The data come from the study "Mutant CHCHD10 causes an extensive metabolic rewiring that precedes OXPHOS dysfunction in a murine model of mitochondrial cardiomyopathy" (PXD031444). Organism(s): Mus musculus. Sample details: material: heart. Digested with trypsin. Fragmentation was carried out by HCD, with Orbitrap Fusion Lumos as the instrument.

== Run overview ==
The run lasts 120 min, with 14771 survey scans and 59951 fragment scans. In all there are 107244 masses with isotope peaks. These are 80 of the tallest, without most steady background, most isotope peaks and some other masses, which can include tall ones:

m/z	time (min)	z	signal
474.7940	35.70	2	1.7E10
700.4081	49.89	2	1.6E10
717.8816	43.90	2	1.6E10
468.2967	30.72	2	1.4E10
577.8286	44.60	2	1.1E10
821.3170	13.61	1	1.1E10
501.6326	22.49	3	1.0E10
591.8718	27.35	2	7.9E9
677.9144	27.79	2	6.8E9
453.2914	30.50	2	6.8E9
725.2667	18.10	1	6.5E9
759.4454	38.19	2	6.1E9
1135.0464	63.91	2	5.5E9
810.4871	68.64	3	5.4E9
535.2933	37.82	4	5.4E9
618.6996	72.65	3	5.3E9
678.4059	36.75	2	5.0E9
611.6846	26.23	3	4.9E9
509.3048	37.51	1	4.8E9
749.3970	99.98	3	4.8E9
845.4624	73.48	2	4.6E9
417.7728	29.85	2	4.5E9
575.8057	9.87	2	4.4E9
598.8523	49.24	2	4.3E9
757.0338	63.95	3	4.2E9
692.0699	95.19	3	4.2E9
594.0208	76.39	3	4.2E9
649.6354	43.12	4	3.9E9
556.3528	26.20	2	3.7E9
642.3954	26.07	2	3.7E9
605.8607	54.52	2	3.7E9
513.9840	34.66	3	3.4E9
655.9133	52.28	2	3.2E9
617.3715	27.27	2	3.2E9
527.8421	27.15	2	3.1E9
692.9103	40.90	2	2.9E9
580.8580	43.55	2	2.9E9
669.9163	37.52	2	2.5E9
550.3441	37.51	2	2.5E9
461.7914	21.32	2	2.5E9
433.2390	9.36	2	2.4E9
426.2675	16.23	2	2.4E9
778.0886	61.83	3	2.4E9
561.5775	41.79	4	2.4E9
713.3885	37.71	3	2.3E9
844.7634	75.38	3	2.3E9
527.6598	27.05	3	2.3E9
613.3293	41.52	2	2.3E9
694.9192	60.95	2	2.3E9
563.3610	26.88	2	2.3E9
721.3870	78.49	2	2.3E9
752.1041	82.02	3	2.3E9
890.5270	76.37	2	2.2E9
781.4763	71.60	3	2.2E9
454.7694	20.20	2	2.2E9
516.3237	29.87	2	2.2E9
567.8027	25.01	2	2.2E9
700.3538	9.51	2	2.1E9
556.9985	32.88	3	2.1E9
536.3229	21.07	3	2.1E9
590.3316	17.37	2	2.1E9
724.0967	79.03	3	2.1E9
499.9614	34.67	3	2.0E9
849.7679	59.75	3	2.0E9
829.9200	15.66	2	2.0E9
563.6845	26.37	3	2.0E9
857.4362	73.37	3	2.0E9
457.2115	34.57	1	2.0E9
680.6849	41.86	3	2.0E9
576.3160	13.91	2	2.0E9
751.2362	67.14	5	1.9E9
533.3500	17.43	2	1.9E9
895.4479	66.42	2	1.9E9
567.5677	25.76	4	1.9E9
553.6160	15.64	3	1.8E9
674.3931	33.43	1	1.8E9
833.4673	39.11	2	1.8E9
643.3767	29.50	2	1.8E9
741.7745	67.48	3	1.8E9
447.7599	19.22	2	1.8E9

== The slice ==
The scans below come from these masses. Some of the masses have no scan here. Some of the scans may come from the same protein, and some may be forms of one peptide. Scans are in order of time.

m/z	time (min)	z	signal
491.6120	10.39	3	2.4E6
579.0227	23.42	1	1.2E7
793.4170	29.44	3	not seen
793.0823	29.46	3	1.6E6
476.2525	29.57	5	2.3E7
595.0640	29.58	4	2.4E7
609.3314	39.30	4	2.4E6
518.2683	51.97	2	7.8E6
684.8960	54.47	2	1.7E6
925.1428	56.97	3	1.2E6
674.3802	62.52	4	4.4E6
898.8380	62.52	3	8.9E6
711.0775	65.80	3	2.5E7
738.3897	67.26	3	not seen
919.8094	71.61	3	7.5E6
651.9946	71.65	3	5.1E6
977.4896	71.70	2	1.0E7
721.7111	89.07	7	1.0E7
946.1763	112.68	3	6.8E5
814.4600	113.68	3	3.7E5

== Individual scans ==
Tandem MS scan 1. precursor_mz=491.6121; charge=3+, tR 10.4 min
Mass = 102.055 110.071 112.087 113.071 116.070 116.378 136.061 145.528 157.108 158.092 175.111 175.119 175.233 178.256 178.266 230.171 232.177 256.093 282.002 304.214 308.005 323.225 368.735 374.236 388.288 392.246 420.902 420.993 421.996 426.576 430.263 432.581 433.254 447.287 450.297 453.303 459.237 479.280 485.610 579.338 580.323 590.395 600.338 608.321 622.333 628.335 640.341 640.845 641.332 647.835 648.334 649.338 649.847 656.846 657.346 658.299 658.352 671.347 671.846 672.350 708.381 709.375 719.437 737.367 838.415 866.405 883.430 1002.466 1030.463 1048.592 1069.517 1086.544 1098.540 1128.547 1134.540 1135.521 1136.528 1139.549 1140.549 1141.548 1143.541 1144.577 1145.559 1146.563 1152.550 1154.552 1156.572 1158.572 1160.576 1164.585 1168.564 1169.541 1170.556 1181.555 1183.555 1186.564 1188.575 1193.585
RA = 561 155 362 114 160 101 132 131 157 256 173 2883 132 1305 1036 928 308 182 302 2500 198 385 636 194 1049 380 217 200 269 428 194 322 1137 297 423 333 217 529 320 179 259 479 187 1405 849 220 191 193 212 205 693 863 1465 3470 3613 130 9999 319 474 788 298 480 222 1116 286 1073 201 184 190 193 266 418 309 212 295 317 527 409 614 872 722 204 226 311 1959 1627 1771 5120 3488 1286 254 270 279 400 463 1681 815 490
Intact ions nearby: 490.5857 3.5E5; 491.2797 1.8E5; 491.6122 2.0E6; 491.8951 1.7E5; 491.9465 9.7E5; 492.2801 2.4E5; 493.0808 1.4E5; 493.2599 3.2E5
Best hit: [TMTpro]-SSEEEK[TMTpro]R
Certainty: 99%
Lower-ranked matches: n/a
Labelled peaks: 175.12 y1, 304.21 y2 2+, 368.74 y3 2+, 433.25 y4 2+, 392.25 b1, 479.28 b2, 608.32 b3, 737.37 b4, 866.41 b5, 157.11 y1-H2O, 158.09 y1-NH3, 590.40 y2-NH3, 719.44 y3-NH3, 580.32 a3, 838.42 a5, 485.61 p-H2O 3+, 102.06 imm(E), 112.09 imm(R-NH3)

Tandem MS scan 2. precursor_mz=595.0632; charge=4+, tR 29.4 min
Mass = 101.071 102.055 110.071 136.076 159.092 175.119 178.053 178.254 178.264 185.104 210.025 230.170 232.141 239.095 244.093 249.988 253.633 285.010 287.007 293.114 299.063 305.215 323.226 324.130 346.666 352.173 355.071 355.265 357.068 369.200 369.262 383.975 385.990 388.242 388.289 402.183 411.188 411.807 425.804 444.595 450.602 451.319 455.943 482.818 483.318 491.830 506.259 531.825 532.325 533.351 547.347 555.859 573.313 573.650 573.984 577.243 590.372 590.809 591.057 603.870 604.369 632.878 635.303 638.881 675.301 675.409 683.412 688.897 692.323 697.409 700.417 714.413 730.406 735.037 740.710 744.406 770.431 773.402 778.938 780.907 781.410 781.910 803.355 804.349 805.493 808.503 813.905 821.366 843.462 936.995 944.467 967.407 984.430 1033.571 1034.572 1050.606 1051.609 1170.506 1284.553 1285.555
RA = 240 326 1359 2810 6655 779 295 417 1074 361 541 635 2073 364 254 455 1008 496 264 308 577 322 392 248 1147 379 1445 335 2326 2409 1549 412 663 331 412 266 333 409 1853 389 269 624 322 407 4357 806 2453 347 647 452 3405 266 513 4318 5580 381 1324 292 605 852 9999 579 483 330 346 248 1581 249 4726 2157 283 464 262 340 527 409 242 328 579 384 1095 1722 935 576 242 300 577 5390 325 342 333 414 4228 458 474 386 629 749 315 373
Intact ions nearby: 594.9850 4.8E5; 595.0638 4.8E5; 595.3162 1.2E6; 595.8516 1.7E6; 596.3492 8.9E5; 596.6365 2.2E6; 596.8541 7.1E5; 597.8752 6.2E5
Best hit: [TMTpro]-K[TMTpro]IDQNWYEGEHHGR
Certainty: 99%
Lower-ranked matches: n/a
Labelled peaks: 175.12 y1, 232.14 y2, 369.20 y3, 185.10 y3 2+, 506.26 y4, 253.63 y4 2+, 635.30 y5, 692.32 y6, 346.67 y6 2+, 821.37 y7, 411.19 y7 2+, 984.43 y8, 1170.51 y9, 1284.55 y10, 369.26 b1 2+, 425.80 b2 2+, 483.32 b3 2+, 547.35 b4 2+, 604.37 b5 2+, 697.41 b6 2+, 778.94 b7 2+, 843.46 b8 2+, 352.17 y3-NH3, 675.30 y6-NH3, 803.36 y7-H2O, 402.18 y7-H2O 2+, 967.41 y8-NH3, 577.24 y9-NH3 2+, 688.90 b6-NH3 2+, 770.43 b7-NH3 2+, 590.81 p-NH3 4+, 244.09 internal-DQ, 293.11 internal-YE, 324.13 internal-GEH, 101.07 imm(Q), 102.06 imm(E), 110.07 imm(H), 136.08 imm(Y), 159.09 imm(W), 305.22 tag ion, 591.06 p-NH3 4+ M+1, 1285.56 y10 M+1

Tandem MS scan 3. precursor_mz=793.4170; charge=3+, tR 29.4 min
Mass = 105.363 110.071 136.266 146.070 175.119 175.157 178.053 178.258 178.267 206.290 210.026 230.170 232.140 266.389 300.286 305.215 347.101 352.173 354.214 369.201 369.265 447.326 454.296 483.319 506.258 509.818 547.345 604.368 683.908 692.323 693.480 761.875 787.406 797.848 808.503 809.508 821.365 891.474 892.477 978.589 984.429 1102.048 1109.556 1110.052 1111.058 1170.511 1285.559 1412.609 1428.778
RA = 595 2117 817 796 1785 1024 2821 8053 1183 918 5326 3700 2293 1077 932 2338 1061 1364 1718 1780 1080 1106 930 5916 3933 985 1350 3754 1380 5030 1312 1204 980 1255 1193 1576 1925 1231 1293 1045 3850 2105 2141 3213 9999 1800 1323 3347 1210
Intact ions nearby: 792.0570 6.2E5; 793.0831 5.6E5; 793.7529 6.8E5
Best hit: [TMTpro]-K[TMTpro]IDQNWYEGEHHGR picked at isotope +1
Certainty: 99%
Lower-ranked matches: n/a
Labelled peaks: 175.12 y1, 232.14 y2, 369.20 y3, 506.26 y4, 692.32 y6, 821.37 y7, 984.43 y8, 1170.51 y9, 1412.61 y11, 369.27 b1 2+, 483.32 b3 2+, 547.35 b4 2+, 604.37 b5 2+, 352.17 y3-NH3, 787.41 p-NH3 3+, 110.07 imm(H), 305.22 tag ion

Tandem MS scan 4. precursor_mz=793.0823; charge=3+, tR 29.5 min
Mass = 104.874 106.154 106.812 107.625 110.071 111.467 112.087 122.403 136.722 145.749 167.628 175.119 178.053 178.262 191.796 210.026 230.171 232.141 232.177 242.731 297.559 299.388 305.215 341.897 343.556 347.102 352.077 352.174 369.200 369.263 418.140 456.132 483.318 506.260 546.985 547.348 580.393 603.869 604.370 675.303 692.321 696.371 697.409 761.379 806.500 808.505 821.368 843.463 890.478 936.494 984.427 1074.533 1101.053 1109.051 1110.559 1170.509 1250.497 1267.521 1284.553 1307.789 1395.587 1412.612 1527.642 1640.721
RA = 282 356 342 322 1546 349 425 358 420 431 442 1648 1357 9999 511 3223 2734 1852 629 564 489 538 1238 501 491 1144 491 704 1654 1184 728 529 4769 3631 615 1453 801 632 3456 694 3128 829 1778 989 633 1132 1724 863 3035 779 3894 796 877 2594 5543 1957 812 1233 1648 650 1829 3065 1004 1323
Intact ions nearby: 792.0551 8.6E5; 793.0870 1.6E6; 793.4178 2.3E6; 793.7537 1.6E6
The same neutral mass as scan 2, at another charge and at about the same time. The peaks in common include that scan's y2, y3, y4, y6, y7, y8, y9 and y10.
Best hit: [TMTpro]-K[TMTpro]IDQNWYEGEHHGR
Certainty: 99%
Lower-ranked matches: n/a
Labelled peaks: 175.12 y1, 232.14 y2, 369.20 y3, 506.26 y4, 692.32 y6, 821.37 y7, 984.43 y8, 1170.51 y9, 1284.55 y10, 1412.61 y11, 1527.64 y12, 1640.72 y13, 369.26 b1 2+, 483.32 b3 2+, 547.35 b4 2+, 604.37 b5 2+, 697.41 b6 2+, 843.46 b8 2+, 936.49 b10 2+, 352.17 y3-NH3, 675.30 y6-NH3, 1267.52 y10-NH3, 1395.59 y11-NH3, 110.07 imm(H), 112.09 imm(R-NH3), 305.22 tag ion

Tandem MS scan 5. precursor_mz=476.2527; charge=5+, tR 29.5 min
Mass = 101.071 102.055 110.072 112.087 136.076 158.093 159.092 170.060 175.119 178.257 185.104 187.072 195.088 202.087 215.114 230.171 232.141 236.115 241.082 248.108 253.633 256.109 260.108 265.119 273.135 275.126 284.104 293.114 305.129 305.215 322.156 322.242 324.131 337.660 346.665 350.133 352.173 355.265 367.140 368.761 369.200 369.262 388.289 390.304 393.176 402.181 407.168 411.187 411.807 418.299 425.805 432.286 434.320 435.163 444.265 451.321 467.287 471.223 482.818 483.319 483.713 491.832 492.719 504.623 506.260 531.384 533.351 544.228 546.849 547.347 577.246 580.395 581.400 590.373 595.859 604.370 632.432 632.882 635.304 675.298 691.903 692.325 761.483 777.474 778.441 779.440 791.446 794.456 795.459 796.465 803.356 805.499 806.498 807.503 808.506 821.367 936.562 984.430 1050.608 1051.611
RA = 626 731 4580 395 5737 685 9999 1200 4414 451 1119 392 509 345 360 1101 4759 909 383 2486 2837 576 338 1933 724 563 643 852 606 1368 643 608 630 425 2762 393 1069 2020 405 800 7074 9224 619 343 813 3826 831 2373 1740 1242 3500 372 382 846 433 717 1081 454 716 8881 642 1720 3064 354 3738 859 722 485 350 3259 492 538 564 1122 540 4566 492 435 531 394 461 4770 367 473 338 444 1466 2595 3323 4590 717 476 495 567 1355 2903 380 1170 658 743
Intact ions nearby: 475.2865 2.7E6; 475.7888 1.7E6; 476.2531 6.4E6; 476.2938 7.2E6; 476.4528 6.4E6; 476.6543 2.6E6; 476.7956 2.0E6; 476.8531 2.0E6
The same neutral mass as scan 4, in a different charge state and at about the same time. Shared peaks include that scan's b5 2+, y1, y2, y3, y4, y6, y7 and y8.
Best hit: [TMTpro]-K[TMTpro]IDQNWYEGEHHGR
Certainty: 99%
Lower-ranked matches: n/a
Labelled peaks: 175.12 y1, 232.14 y2, 369.20 y3, 185.10 y3 2+, 506.26 y4, 253.63 y4 2+, 635.30 y5, 692.33 y6, 346.67 y6 2+, 821.37 y7, 411.19 y7 2+, 984.43 y8, 492.72 y8 2+, 369.26 b1 2+, 425.81 b2 2+, 483.32 b3 2+, 547.35 b4 2+, 604.37 b5 2+, 158.09 y1-NH3, 215.11 y2-NH3, 352.17 y3-NH3, 675.30 y6-NH3, 337.66 y6-H2O 2+, 803.36 y7-H2O, 402.18 y7-H2O 2+, 483.71 y8-H2O 2+, 577.25 y9-NH3 2+, 595.86 b5-NH3 2+, 187.07 internal-EG, 195.09 internal-HG, 265.12 internal-YE-CO, 275.13 internal-HH, 293.11 internal-YE, 324.13 internal-GEH, 350.13 internal-YEG, 471.22 internal-IDQN, 101.07 imm(Q), 102.06 imm(E), 110.07 imm(H), 112.09 imm(R-NH3), 136.08 imm(Y), 159.09 imm(W), 305.22 tag ion

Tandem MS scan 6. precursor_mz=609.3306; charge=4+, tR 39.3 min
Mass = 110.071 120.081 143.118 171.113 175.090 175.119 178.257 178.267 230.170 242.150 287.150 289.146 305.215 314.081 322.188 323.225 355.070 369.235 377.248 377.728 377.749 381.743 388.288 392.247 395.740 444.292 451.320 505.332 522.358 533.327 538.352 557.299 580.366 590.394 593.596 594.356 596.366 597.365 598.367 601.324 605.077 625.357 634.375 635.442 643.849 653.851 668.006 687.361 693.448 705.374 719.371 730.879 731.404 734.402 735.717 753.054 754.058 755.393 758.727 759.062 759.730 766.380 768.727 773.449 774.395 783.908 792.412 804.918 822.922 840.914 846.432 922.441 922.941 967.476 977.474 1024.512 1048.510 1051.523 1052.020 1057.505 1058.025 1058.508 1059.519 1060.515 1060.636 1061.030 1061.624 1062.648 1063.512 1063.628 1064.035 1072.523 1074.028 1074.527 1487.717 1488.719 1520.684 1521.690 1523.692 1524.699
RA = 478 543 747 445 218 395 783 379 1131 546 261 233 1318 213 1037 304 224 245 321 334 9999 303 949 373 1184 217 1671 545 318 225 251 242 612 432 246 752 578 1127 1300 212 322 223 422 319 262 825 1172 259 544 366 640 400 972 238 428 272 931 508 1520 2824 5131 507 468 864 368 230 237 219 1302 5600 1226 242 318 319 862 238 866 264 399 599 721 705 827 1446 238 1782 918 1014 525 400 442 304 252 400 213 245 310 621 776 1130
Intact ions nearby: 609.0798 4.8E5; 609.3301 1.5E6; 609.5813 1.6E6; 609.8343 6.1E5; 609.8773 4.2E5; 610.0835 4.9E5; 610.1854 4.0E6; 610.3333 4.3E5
Best hit: [TMTpro]-SLERPSSSASMAGDFRK[TMTpro]
Certainty: 99%
Lower-ranked matches: n/a
Labelled peaks: 451.32 y1, 377.75 y3 2+, 643.85 y9 2+, 687.36 y10 2+, 730.88 y11 2+, 774.40 y12 2+, 822.92 y13 2+, 392.25 b1, 505.33 b2, 634.38 b3, 395.74 b4 2+, 653.85 b10 2+, 719.37 b11 2+, 840.91 b14 2+, 590.39 y2-NH3, 369.24 y3-NH3 2+, 773.45 b4-NH3, 601.32 b9-H2O 2+, 605.08 p-NH3 4+, 120.08 imm(F), 305.22 tag ion

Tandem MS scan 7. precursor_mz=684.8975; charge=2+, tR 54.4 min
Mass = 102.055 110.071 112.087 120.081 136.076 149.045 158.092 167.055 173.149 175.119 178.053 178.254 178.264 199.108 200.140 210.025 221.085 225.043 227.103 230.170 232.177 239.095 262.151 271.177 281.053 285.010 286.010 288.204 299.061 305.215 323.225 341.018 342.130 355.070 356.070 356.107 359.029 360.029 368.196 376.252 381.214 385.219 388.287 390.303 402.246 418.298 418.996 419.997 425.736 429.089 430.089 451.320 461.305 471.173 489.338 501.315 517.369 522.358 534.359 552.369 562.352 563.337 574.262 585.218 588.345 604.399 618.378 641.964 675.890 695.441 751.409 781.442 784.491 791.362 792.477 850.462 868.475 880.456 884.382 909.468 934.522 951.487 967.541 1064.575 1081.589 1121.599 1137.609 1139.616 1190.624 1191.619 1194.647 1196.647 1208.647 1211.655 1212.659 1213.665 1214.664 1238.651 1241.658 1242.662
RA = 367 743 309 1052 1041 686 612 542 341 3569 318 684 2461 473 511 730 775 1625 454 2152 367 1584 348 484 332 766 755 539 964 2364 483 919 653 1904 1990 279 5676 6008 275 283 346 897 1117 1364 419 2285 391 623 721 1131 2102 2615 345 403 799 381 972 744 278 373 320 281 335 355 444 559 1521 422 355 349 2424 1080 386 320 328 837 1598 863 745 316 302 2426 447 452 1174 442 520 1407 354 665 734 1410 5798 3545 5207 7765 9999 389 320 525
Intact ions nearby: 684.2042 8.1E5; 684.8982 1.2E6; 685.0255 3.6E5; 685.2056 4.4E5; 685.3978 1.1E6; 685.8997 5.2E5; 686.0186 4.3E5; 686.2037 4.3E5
Best hit: [TMTpro]-LAEYSVNIR
Certainty: 99%
Lower-ranked matches: n/a
Labelled peaks: 175.12 y1, 288.20 y2, 402.25 y3, 501.32 y4, 588.35 y5, 751.41 y6, 880.46 y7, 951.49 y8, 418.30 b1, 489.34 b2, 618.38 b3, 781.44 b4, 868.48 b5, 967.54 b6, 1081.59 b7, 158.09 y1-NH3, 271.18 y2-NH3, 385.22 y3-NH3, 850.46 b5-H2O, 390.30 a1, 675.89 p-H2O 2+, 102.06 imm(E), 112.09 imm(R-NH3), 136.08 imm(Y), 305.22 tag ion

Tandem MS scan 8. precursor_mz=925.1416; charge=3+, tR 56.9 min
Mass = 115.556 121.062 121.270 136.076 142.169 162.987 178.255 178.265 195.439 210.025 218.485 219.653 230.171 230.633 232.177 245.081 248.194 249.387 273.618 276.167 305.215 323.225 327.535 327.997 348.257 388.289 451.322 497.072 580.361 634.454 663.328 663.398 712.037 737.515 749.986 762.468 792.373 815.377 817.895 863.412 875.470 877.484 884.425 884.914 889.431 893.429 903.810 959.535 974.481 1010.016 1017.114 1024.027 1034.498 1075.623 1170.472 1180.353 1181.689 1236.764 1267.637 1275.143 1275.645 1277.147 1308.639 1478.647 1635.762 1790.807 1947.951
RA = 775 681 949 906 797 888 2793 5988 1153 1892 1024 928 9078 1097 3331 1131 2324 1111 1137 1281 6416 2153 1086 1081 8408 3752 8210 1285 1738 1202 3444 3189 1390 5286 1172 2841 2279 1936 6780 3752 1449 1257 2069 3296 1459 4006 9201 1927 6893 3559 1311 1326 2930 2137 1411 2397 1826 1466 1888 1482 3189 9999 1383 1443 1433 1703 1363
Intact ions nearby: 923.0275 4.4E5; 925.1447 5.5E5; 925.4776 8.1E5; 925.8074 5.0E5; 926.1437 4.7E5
Best hit: [TMTpro]-NEDELELRESDVVDVM[Oxidation]EK[TMTpro]
Certainty: 90%
Lower-ranked matches: n/a
Labelled peaks: 451.32 y1, 580.36 y2, 663.33 b3, 792.37 b4, 1034.50 b6, 817.90 b11 2+, 1947.95 b14, 974.48 b14 2+, 1024.03 b15 2+, 663.40 y3-CH4SO, 762.47 y4-CH4SO, 903.81 p-CH4SO 3+, 305.22 tag ion

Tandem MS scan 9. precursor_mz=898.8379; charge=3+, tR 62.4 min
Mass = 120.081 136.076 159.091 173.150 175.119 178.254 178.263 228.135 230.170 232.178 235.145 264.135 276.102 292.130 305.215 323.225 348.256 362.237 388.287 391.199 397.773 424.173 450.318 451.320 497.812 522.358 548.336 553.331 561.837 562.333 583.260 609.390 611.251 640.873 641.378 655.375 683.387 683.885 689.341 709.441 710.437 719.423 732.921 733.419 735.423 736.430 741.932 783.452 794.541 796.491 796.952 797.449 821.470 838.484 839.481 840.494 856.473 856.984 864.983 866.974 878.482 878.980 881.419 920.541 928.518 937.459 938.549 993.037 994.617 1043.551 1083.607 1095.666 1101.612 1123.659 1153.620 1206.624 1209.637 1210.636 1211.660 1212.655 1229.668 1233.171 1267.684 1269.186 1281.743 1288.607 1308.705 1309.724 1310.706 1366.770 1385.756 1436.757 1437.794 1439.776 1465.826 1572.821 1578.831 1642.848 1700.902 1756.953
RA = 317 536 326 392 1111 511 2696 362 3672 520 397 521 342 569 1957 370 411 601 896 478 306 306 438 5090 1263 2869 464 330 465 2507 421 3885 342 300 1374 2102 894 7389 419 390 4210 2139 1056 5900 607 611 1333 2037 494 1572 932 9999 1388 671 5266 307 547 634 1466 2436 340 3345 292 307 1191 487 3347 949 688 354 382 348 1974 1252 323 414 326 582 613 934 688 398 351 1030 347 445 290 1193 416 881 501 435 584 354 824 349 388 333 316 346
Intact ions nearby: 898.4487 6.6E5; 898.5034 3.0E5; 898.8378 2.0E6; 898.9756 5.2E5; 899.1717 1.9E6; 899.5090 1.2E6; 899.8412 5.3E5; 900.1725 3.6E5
Best hit: [TMTpro]-GK[TMTpro]AEEWGVQYVETSAK[TMTpro]
Certainty: 99%
Lower-ranked matches: n/a
Labelled peaks: 451.32 y1, 522.36 y2, 609.39 y3, 710.44 y4, 839.48 y5, 938.55 y6, 1101.61 y7, 1229.67 y8, 1385.76 y10, 362.24 b1, 794.54 b2, 397.77 b2 2+, 994.62 b4, 497.81 b4 2+, 1123.66 b5, 562.33 b5 2+, 655.38 b6 2+, 1366.77 b7, 683.89 b7 2+, 1465.83 b8, 733.42 b8 2+, 797.45 b9 2+, 1756.95 b10, 878.98 b10 2+, 928.52 b11 2+, 993.04 b12 2+, 1043.55 b13 2+, 821.47 y5-H2O, 920.54 y6-H2O, 1083.61 y7-H2O, 1211.66 y8-H2O, 1212.66 y8-NH3, 553.33 b5-H2O 2+, 1095.67 a5, 228.14 internal-VQ, 264.14 internal-QY-CO, 292.13 internal-QY, 391.20 internal-VQY, 136.08 imm(Y), 159.09 imm(W), 305.22 tag ion

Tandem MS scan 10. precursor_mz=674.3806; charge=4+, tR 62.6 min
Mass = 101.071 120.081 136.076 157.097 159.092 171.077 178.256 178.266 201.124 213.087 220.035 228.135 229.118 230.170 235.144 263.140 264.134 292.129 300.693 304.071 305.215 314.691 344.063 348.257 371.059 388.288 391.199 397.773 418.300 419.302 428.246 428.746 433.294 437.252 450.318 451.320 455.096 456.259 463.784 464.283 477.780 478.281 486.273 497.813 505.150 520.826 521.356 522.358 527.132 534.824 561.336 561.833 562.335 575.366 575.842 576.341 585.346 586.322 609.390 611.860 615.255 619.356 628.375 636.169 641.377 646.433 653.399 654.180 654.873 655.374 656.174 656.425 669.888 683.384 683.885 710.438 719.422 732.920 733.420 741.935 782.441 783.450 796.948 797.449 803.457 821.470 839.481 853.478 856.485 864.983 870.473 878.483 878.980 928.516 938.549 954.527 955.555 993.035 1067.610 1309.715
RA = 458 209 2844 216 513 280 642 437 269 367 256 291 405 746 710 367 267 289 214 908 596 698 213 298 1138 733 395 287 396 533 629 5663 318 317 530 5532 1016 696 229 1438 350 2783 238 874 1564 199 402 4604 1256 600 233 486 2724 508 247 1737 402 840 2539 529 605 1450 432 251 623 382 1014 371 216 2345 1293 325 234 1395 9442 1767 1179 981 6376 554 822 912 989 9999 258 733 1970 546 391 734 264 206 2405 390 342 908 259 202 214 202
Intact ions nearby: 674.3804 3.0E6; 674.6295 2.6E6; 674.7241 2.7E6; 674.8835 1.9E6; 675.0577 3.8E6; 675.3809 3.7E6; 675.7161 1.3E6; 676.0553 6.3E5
Same neutral mass as scan 9, at another charge and at about the same time. Recurring here: scan 9's b11 2+, b12 2+, y1, y2, y3, y4, y5 and y6.
Best hit: [TMTpro]-GK[TMTpro]AEEWGVQYVETSAK[TMTpro]
Certainty: 99%
Lower-ranked matches: n/a
Labelled peaks: 451.32 y1, 522.36 y2, 609.39 y3, 710.44 y4, 839.48 y5, 938.55 y6, 397.77 b2 2+, 433.29 b3 2+, 497.81 b4 2+, 562.34 b5 2+, 655.37 b6 2+, 683.89 b7 2+, 733.42 b8 2+, 797.45 b9 2+, 878.98 b10 2+, 928.52 b11 2+, 993.04 b12 2+, 821.47 y5-H2O, 870.47 b10-NH3 2+, 157.10 internal-GV, 201.12 internal-VE-CO, 228.14 internal-VQ, 229.12 internal-VE, 235.14 internal-YV-CO, 263.14 internal-YV, 264.13 internal-QY-CO, 292.13 internal-QY, 391.20 internal-VQY, 101.07 imm(Q), 136.08 imm(Y), 159.09 imm(W), 305.22 tag ion

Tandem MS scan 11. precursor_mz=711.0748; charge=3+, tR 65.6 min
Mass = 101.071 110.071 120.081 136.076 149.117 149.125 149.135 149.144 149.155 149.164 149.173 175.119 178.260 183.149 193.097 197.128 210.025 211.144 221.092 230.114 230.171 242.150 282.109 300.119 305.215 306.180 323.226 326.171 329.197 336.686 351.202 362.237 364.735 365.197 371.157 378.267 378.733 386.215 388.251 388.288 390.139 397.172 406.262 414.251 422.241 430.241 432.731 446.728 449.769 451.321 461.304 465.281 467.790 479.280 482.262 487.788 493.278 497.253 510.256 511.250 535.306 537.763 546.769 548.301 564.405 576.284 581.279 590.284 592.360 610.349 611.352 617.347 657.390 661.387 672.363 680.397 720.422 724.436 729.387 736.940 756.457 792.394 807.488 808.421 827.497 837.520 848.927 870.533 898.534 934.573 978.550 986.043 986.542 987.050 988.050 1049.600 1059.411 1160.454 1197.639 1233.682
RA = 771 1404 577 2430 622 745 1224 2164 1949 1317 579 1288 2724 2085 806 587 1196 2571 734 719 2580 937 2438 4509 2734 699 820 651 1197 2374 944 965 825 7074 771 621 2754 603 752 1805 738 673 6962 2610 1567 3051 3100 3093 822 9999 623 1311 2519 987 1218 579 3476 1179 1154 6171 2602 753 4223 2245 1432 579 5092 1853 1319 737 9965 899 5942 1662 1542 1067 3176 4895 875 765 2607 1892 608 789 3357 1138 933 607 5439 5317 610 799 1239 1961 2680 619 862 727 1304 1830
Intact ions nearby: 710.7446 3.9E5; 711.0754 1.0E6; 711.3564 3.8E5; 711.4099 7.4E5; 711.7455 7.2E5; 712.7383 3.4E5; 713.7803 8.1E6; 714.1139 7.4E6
Best hit: [TMTpro]-TPPGVAAPSDPLLC[Carbamidomethyl]K[TMTpro]
Certainty: 99%
Lower-ranked matches: n/a
Labelled peaks: 451.32 y1, 611.35 y2, 306.18 y2 2+, 724.44 y3, 837.52 y4, 934.57 y5, 467.79 y5 2+, 1049.60 y6, 1233.68 y8, 617.35 y8 2+, 406.26 b1, 657.39 b4, 756.46 b5, 827.50 b6, 898.53 b7, 1197.64 b10, 378.27 a1, 870.53 a7, 242.15 internal-VAA, 282.11 internal-PSD-H2O, 300.12 internal-PSD, 326.17 internal-DPL, 351.20 internal-PPGV, 371.16 internal-APSD, 397.17 internal-PSDP, 422.24 internal-PPGVA, 493.28 internal-PPGVAA, 510.26 internal-PSDPL, 305.22 tag ion

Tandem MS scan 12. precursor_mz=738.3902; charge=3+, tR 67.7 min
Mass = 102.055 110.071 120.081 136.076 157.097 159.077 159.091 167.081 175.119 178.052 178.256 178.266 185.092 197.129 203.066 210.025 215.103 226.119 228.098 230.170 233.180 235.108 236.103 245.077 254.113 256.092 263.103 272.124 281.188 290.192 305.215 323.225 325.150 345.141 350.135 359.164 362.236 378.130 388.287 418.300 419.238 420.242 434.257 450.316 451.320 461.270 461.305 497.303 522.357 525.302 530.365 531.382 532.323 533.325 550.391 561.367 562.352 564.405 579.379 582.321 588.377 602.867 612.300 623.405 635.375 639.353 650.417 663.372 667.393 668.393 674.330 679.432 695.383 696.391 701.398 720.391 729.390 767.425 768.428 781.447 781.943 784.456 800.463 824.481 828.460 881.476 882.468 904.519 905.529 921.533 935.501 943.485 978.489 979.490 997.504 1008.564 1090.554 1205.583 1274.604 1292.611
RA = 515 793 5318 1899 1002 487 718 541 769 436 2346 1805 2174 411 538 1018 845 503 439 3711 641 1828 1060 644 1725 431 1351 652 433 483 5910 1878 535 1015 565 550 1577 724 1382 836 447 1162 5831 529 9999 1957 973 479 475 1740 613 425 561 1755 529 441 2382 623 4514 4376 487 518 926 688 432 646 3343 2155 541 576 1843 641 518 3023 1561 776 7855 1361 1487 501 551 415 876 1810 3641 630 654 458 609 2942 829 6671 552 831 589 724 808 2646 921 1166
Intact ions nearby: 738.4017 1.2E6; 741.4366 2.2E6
Best hit: [TMTpro]-GYGFVDFDSPSSAQK[TMTpro]
Certainty: 90%
Lower-ranked matches: n/a
Labelled peaks: 451.32 y1, 579.38 y2, 290.19 y2 2+, 650.42 y3, 824.48 y5, 921.53 y6, 461.27 y6 2+, 1008.56 y7, 362.24 b1, 525.30 b2, 582.32 b3, 729.39 b4, 828.46 b5, 943.49 b6, 1090.55 b7, 1205.58 b8, 1292.61 b9, 561.37 y2-H2O, 562.35 y2-NH3, 1274.60 b9-H2O, 497.30 a2, 701.40 a4, 800.46 a5, 157.10 internal-SP-CO, 159.08 internal-SA, 167.08 internal-SP-H2O, 185.09 internal-SP, 203.07 internal-DS, 215.10 internal-VD, 235.11 internal-DF-CO, 254.11 internal-SPS-H2O, 263.10 internal-DF, 272.12 internal-SPS, 350.14 internal-FDS, 378.13 internal-DFD, 120.08 imm(F), 136.08 imm(Y), 305.22 tag ion

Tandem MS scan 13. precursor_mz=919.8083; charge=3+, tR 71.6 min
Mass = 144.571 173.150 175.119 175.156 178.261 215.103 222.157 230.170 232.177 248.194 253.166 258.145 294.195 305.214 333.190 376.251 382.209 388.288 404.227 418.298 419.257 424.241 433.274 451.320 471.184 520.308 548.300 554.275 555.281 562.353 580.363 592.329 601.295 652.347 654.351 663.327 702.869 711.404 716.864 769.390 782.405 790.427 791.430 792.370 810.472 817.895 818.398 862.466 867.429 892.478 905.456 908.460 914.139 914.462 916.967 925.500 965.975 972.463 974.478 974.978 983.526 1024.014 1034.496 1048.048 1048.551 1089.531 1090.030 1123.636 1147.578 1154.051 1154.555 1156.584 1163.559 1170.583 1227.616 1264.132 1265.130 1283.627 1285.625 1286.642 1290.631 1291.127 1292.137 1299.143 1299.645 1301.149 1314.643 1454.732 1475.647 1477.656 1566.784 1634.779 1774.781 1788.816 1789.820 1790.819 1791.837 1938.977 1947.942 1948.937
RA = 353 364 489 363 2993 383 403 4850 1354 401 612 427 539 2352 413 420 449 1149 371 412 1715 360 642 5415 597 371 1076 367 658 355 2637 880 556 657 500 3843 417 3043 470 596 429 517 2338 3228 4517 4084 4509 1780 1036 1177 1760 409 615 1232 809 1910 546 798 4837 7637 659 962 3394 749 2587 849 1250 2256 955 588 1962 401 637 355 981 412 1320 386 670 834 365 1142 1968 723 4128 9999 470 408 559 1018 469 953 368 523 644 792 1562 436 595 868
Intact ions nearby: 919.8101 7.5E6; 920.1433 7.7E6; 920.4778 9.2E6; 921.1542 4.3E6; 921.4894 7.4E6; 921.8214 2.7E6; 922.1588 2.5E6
Relative to scan 8, the neutral mass is about 16.00 Da lighter. Shared peaks include scan 8's b4, b6, b11 2+, b14, b14 2+, b15 2+, y1 and y2.
Best hit: [TMTpro]-NEDELELRESDVVDVMEK[TMTpro]
Certainty: 99%
Lower-ranked matches: n/a
Labelled peaks: 451.32 y1, 580.36 y2, 711.40 y3, 810.47 y4, 925.50 y5, 1123.64 y7, 1454.73 y10, 862.47 y12 2+, 983.53 y14 2+, 1048.05 y15 2+, 419.26 b1, 548.30 b2, 663.33 b3, 792.37 b4, 905.46 b5, 1034.50 b6, 1147.58 b7, 652.35 b8 2+, 716.86 b9 2+, 1634.78 b11, 817.90 b11 2+, 867.43 b12 2+, 916.97 b13 2+, 1947.94 b14, 974.48 b14 2+, 1024.01 b15 2+, 1089.53 b16 2+, 1154.05 b17 2+, 562.35 y2-H2O, 654.35 y9-H2O 2+, 1286.64 b8-NH3, 520.31 a2, 914.14 p-NH3 3+, 215.10 internal-DV, 305.21 tag ion, 818.40 b11 2+ M+1, 974.98 b14 2+ M+1, 1090.03 b16 2+ M+1, 1948.94 b14 M+1

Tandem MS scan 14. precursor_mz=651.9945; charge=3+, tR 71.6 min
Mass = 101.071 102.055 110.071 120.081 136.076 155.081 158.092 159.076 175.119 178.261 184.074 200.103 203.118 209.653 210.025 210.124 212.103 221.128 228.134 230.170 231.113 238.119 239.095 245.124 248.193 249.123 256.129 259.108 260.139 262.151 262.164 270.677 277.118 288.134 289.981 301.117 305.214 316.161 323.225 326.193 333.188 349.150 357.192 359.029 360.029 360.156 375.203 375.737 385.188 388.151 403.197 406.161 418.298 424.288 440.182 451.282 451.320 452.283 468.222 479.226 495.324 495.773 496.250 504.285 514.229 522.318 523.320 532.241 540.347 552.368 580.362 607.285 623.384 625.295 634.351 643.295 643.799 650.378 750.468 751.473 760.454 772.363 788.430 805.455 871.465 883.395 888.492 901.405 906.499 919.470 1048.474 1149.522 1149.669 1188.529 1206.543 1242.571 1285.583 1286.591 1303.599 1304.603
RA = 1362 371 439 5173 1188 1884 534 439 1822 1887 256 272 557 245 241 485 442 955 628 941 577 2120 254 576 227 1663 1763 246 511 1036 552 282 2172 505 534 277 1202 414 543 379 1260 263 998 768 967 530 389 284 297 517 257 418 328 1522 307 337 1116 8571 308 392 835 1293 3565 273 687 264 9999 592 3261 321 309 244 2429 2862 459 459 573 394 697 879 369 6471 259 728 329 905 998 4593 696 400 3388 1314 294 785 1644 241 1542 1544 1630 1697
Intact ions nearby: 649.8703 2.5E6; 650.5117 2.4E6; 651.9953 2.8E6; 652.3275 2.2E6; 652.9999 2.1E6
Best hit: [TMTpro]-FAQPGTFEFEYASR
Certainty: 99%
Lower-ranked matches: n/a
Labelled peaks: 175.12 y1, 262.15 y2, 333.19 y3, 496.25 y4, 625.30 y5, 772.36 y6, 901.41 y7, 1048.47 y8, 1149.52 y9, 1206.54 y10, 1303.60 y11, 452.28 b1, 523.32 b2, 805.46 b5, 906.50 b6, 158.09 y1-NH3, 245.12 y2-NH3, 316.16 y3-NH3, 479.23 y4-NH3, 607.29 y5-H2O, 883.40 y7-H2O, 1188.53 y10-H2O, 1285.58 y11-H2O, 643.30 y11-H2O 2+, 634.35 b3-NH3, 788.43 b5-NH3, 888.49 b6-H2O, 424.29 a1, 495.32 a2, 623.38 a3, 155.08 internal-PG, 159.08 internal-GT, 200.10 internal-AQ, 221.13 internal-TF-CO, 231.11 internal-TF-H2O, 238.12 internal-PGT-H2O, 249.12 internal-TF, 256.13 internal-PGT, 259.11 internal-FE-H2O, 277.12 internal-FE, 388.15 internal-EFE-H2O, 403.20 internal-PGTF, 406.16 internal-EFE, 440.18 internal-FEY, 532.24 internal-PGTFE, 101.07 imm(Q), 102.06 imm(E), 120.08 imm(F), 136.08 imm(Y), 305.21 tag ion, 643.80 y11-H2O 2+ M+1, 1286.59 y11-H2O M+1, 1304.60 y11 M+1

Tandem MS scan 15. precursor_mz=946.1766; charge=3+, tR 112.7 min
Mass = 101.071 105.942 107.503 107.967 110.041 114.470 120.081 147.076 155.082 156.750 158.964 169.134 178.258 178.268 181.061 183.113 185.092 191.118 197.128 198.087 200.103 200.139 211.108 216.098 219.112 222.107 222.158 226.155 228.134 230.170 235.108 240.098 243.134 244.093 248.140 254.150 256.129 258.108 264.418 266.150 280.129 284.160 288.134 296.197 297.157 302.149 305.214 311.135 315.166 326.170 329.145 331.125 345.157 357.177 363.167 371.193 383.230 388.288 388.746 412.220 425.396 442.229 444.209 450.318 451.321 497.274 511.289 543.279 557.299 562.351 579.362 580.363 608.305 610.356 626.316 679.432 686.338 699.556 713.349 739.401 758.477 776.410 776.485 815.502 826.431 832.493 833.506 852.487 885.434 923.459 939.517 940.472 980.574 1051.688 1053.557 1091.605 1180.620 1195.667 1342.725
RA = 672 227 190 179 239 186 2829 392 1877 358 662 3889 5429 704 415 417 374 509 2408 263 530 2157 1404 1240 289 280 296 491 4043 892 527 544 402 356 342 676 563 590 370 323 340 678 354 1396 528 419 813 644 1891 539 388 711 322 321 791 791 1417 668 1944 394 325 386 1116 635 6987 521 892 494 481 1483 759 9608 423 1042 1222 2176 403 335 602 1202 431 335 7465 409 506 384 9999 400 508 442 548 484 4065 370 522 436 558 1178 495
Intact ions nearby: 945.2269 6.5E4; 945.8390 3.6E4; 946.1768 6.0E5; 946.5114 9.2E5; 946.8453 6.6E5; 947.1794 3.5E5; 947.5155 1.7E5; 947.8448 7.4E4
Best hit: NLSPVVSNELLEQAFSQFGPVEK[TMTpro]
Certainty: 99%
Lower-ranked matches: n/a
Labelled peaks: 451.32 y1, 580.36 y2, 679.43 y3, 776.49 y4, 388.75 y4 2+, 833.51 y5, 980.57 y6, 1195.67 y8, 1342.73 y9, 228.13 b2, 315.17 b3, 412.22 b4, 511.29 b5, 610.36 b6, 940.47 b9, 1053.56 b10, 562.35 y2-H2O, 758.48 y4-H2O, 815.50 y5-H2O, 1091.61 y7-NH3, 211.11 b2-NH3, 297.16 b3-H2O, 200.14 a2, 155.08 internal-GP, 169.13 internal-PV-CO, 185.09 internal-SP, 191.12 internal-AF-CO, 197.13 internal-PV, 198.09 internal-SQ-H2O, 200.10 internal-QA, 216.10 internal-SQ, 219.11 internal-AF, 235.11 internal-FS, 240.10 internal-EQ-H2O, 243.13 internal-EL, 244.09 internal-NE, 254.15 internal-GPV, 258.11 internal-EQ, 266.15 internal-SPV-H2O, 284.16 internal-SPV, 296.20 internal-PVV, 302.15 internal-FGP, 311.14 internal-EQA-H2O, 326.17 internal-PVE, 329.15 internal-EQA, 331.13 internal-SNE, 345.16 internal-FSQ-H2O, 357.18 internal-NEL, 363.17 internal-FSQ, 371.19 internal-LEQ, 383.23 internal-SPVV, 442.23 internal-LEQA, 444.21 internal-SNEL, 497.27 internal-PVVSN, 626.32 internal-PVVSNE, 101.07 imm(Q), 120.08 imm(F), 305.21 tag ion

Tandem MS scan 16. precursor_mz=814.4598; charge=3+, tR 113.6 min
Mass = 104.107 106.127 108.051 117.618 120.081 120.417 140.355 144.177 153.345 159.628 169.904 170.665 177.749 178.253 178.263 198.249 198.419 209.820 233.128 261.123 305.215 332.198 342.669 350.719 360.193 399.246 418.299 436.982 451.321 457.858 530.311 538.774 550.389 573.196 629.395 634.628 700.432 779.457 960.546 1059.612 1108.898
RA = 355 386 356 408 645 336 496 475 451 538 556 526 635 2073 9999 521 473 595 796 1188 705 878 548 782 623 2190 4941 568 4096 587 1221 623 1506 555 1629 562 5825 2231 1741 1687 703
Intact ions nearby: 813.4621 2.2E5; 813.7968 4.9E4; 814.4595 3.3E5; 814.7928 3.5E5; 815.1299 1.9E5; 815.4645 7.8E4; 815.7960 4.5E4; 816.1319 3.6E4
Best hit: [TMTpro]-IPNAPYVLEDFVDNVK[TMTpro]
Certainty: 99%
Lower-ranked matches: n/a
Labelled peaks: 451.32 y1, 550.39 y2, 779.46 y4, 418.30 b1, 629.40 b3, 700.43 b4, 960.55 b6, 1059.61 b7, 233.13 internal-PY-CO, 261.12 internal-PY, 360.19 internal-PYV, 120.08 imm(F), 305.22 tag ion

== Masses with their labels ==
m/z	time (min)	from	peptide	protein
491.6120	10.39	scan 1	[TMTpro]-SSEEEK[TMTpro]R	Sorbs2
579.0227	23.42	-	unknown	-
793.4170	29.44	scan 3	[TMTpro]-K[TMTpro]IDQNWYEGEHHGR picked at isotope +1	Sorbs2
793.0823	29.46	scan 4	[TMTpro]-K[TMTpro]IDQNWYEGEHHGR	Sorbs2
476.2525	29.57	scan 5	[TMTpro]-K[TMTpro]IDQNWYEGEHHGR	Sorbs2
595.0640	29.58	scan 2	[TMTpro]-K[TMTpro]IDQNWYEGEHHGR	Sorbs2
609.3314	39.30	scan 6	[TMTpro]-SLERPSSSASMAGDFRK[TMTpro]	Sorbs2
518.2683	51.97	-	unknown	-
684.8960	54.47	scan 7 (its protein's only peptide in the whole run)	[TMTpro]-LAEYSVNIR	Serac1 (rests on one peptide)
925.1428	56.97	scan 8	[TMTpro]-NEDELELRESDVVDVM[Oxidation]EK[TMTpro]	Sorbs2
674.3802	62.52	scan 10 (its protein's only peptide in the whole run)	[TMTpro]-GK[TMTpro]AEEWGVQYVETSAK[TMTpro]	Ralb (rests on one peptide)
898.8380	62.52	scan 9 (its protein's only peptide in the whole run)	[TMTpro]-GK[TMTpro]AEEWGVQYVETSAK[TMTpro]	Ralb (rests on one peptide)
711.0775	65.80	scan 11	[TMTpro]-TPPGVAAPSDPLLC[Carbamidomethyl]K[TMTpro]	Rbms2
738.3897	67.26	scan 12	[TMTpro]-GYGFVDFDSPSSAQK[TMTpro]	Rbms2
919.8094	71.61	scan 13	[TMTpro]-NEDELELRESDVVDVMEK[TMTpro]	Sorbs2
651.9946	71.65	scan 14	[TMTpro]-FAQPGTFEFEYASR	Pspc1
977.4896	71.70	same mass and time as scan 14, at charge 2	[TMTpro]-FAQPGTFEFEYASR	Pspc1
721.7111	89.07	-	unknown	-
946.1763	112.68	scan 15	NLSPVVSNELLEQAFSQFGPVEK[TMTpro]	Pspc1
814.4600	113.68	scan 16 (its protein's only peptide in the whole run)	[TMTpro]-IPNAPYVLEDFVDNVK[TMTpro]	Ap4b1 (rests on one peptide)

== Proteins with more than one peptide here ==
- Scans 1, 2, 3, 4, 5, 6, 8 and 13: 4 peptides of Sorbin and SH3 domain-containing protein 2 (Sorbs2, Q3UTJ2). These scans cover residues 157-163, 319-335, 975-988 and 1136-1153 of its 1180 residues.
- Scans 11 and 12: 2 peptides of RNA-binding motif, single-stranded-interacting protein 2 (Rbms2, Q8VC70). These scans cover residues 100-114 and 204-218 of its 383 residues.
- Scans 14 and 15: 2 peptides of Paraspeckle component 1 (Pspc1, Q8R326). These scans cover residues 161-183 and 264-277 of its 523 residues.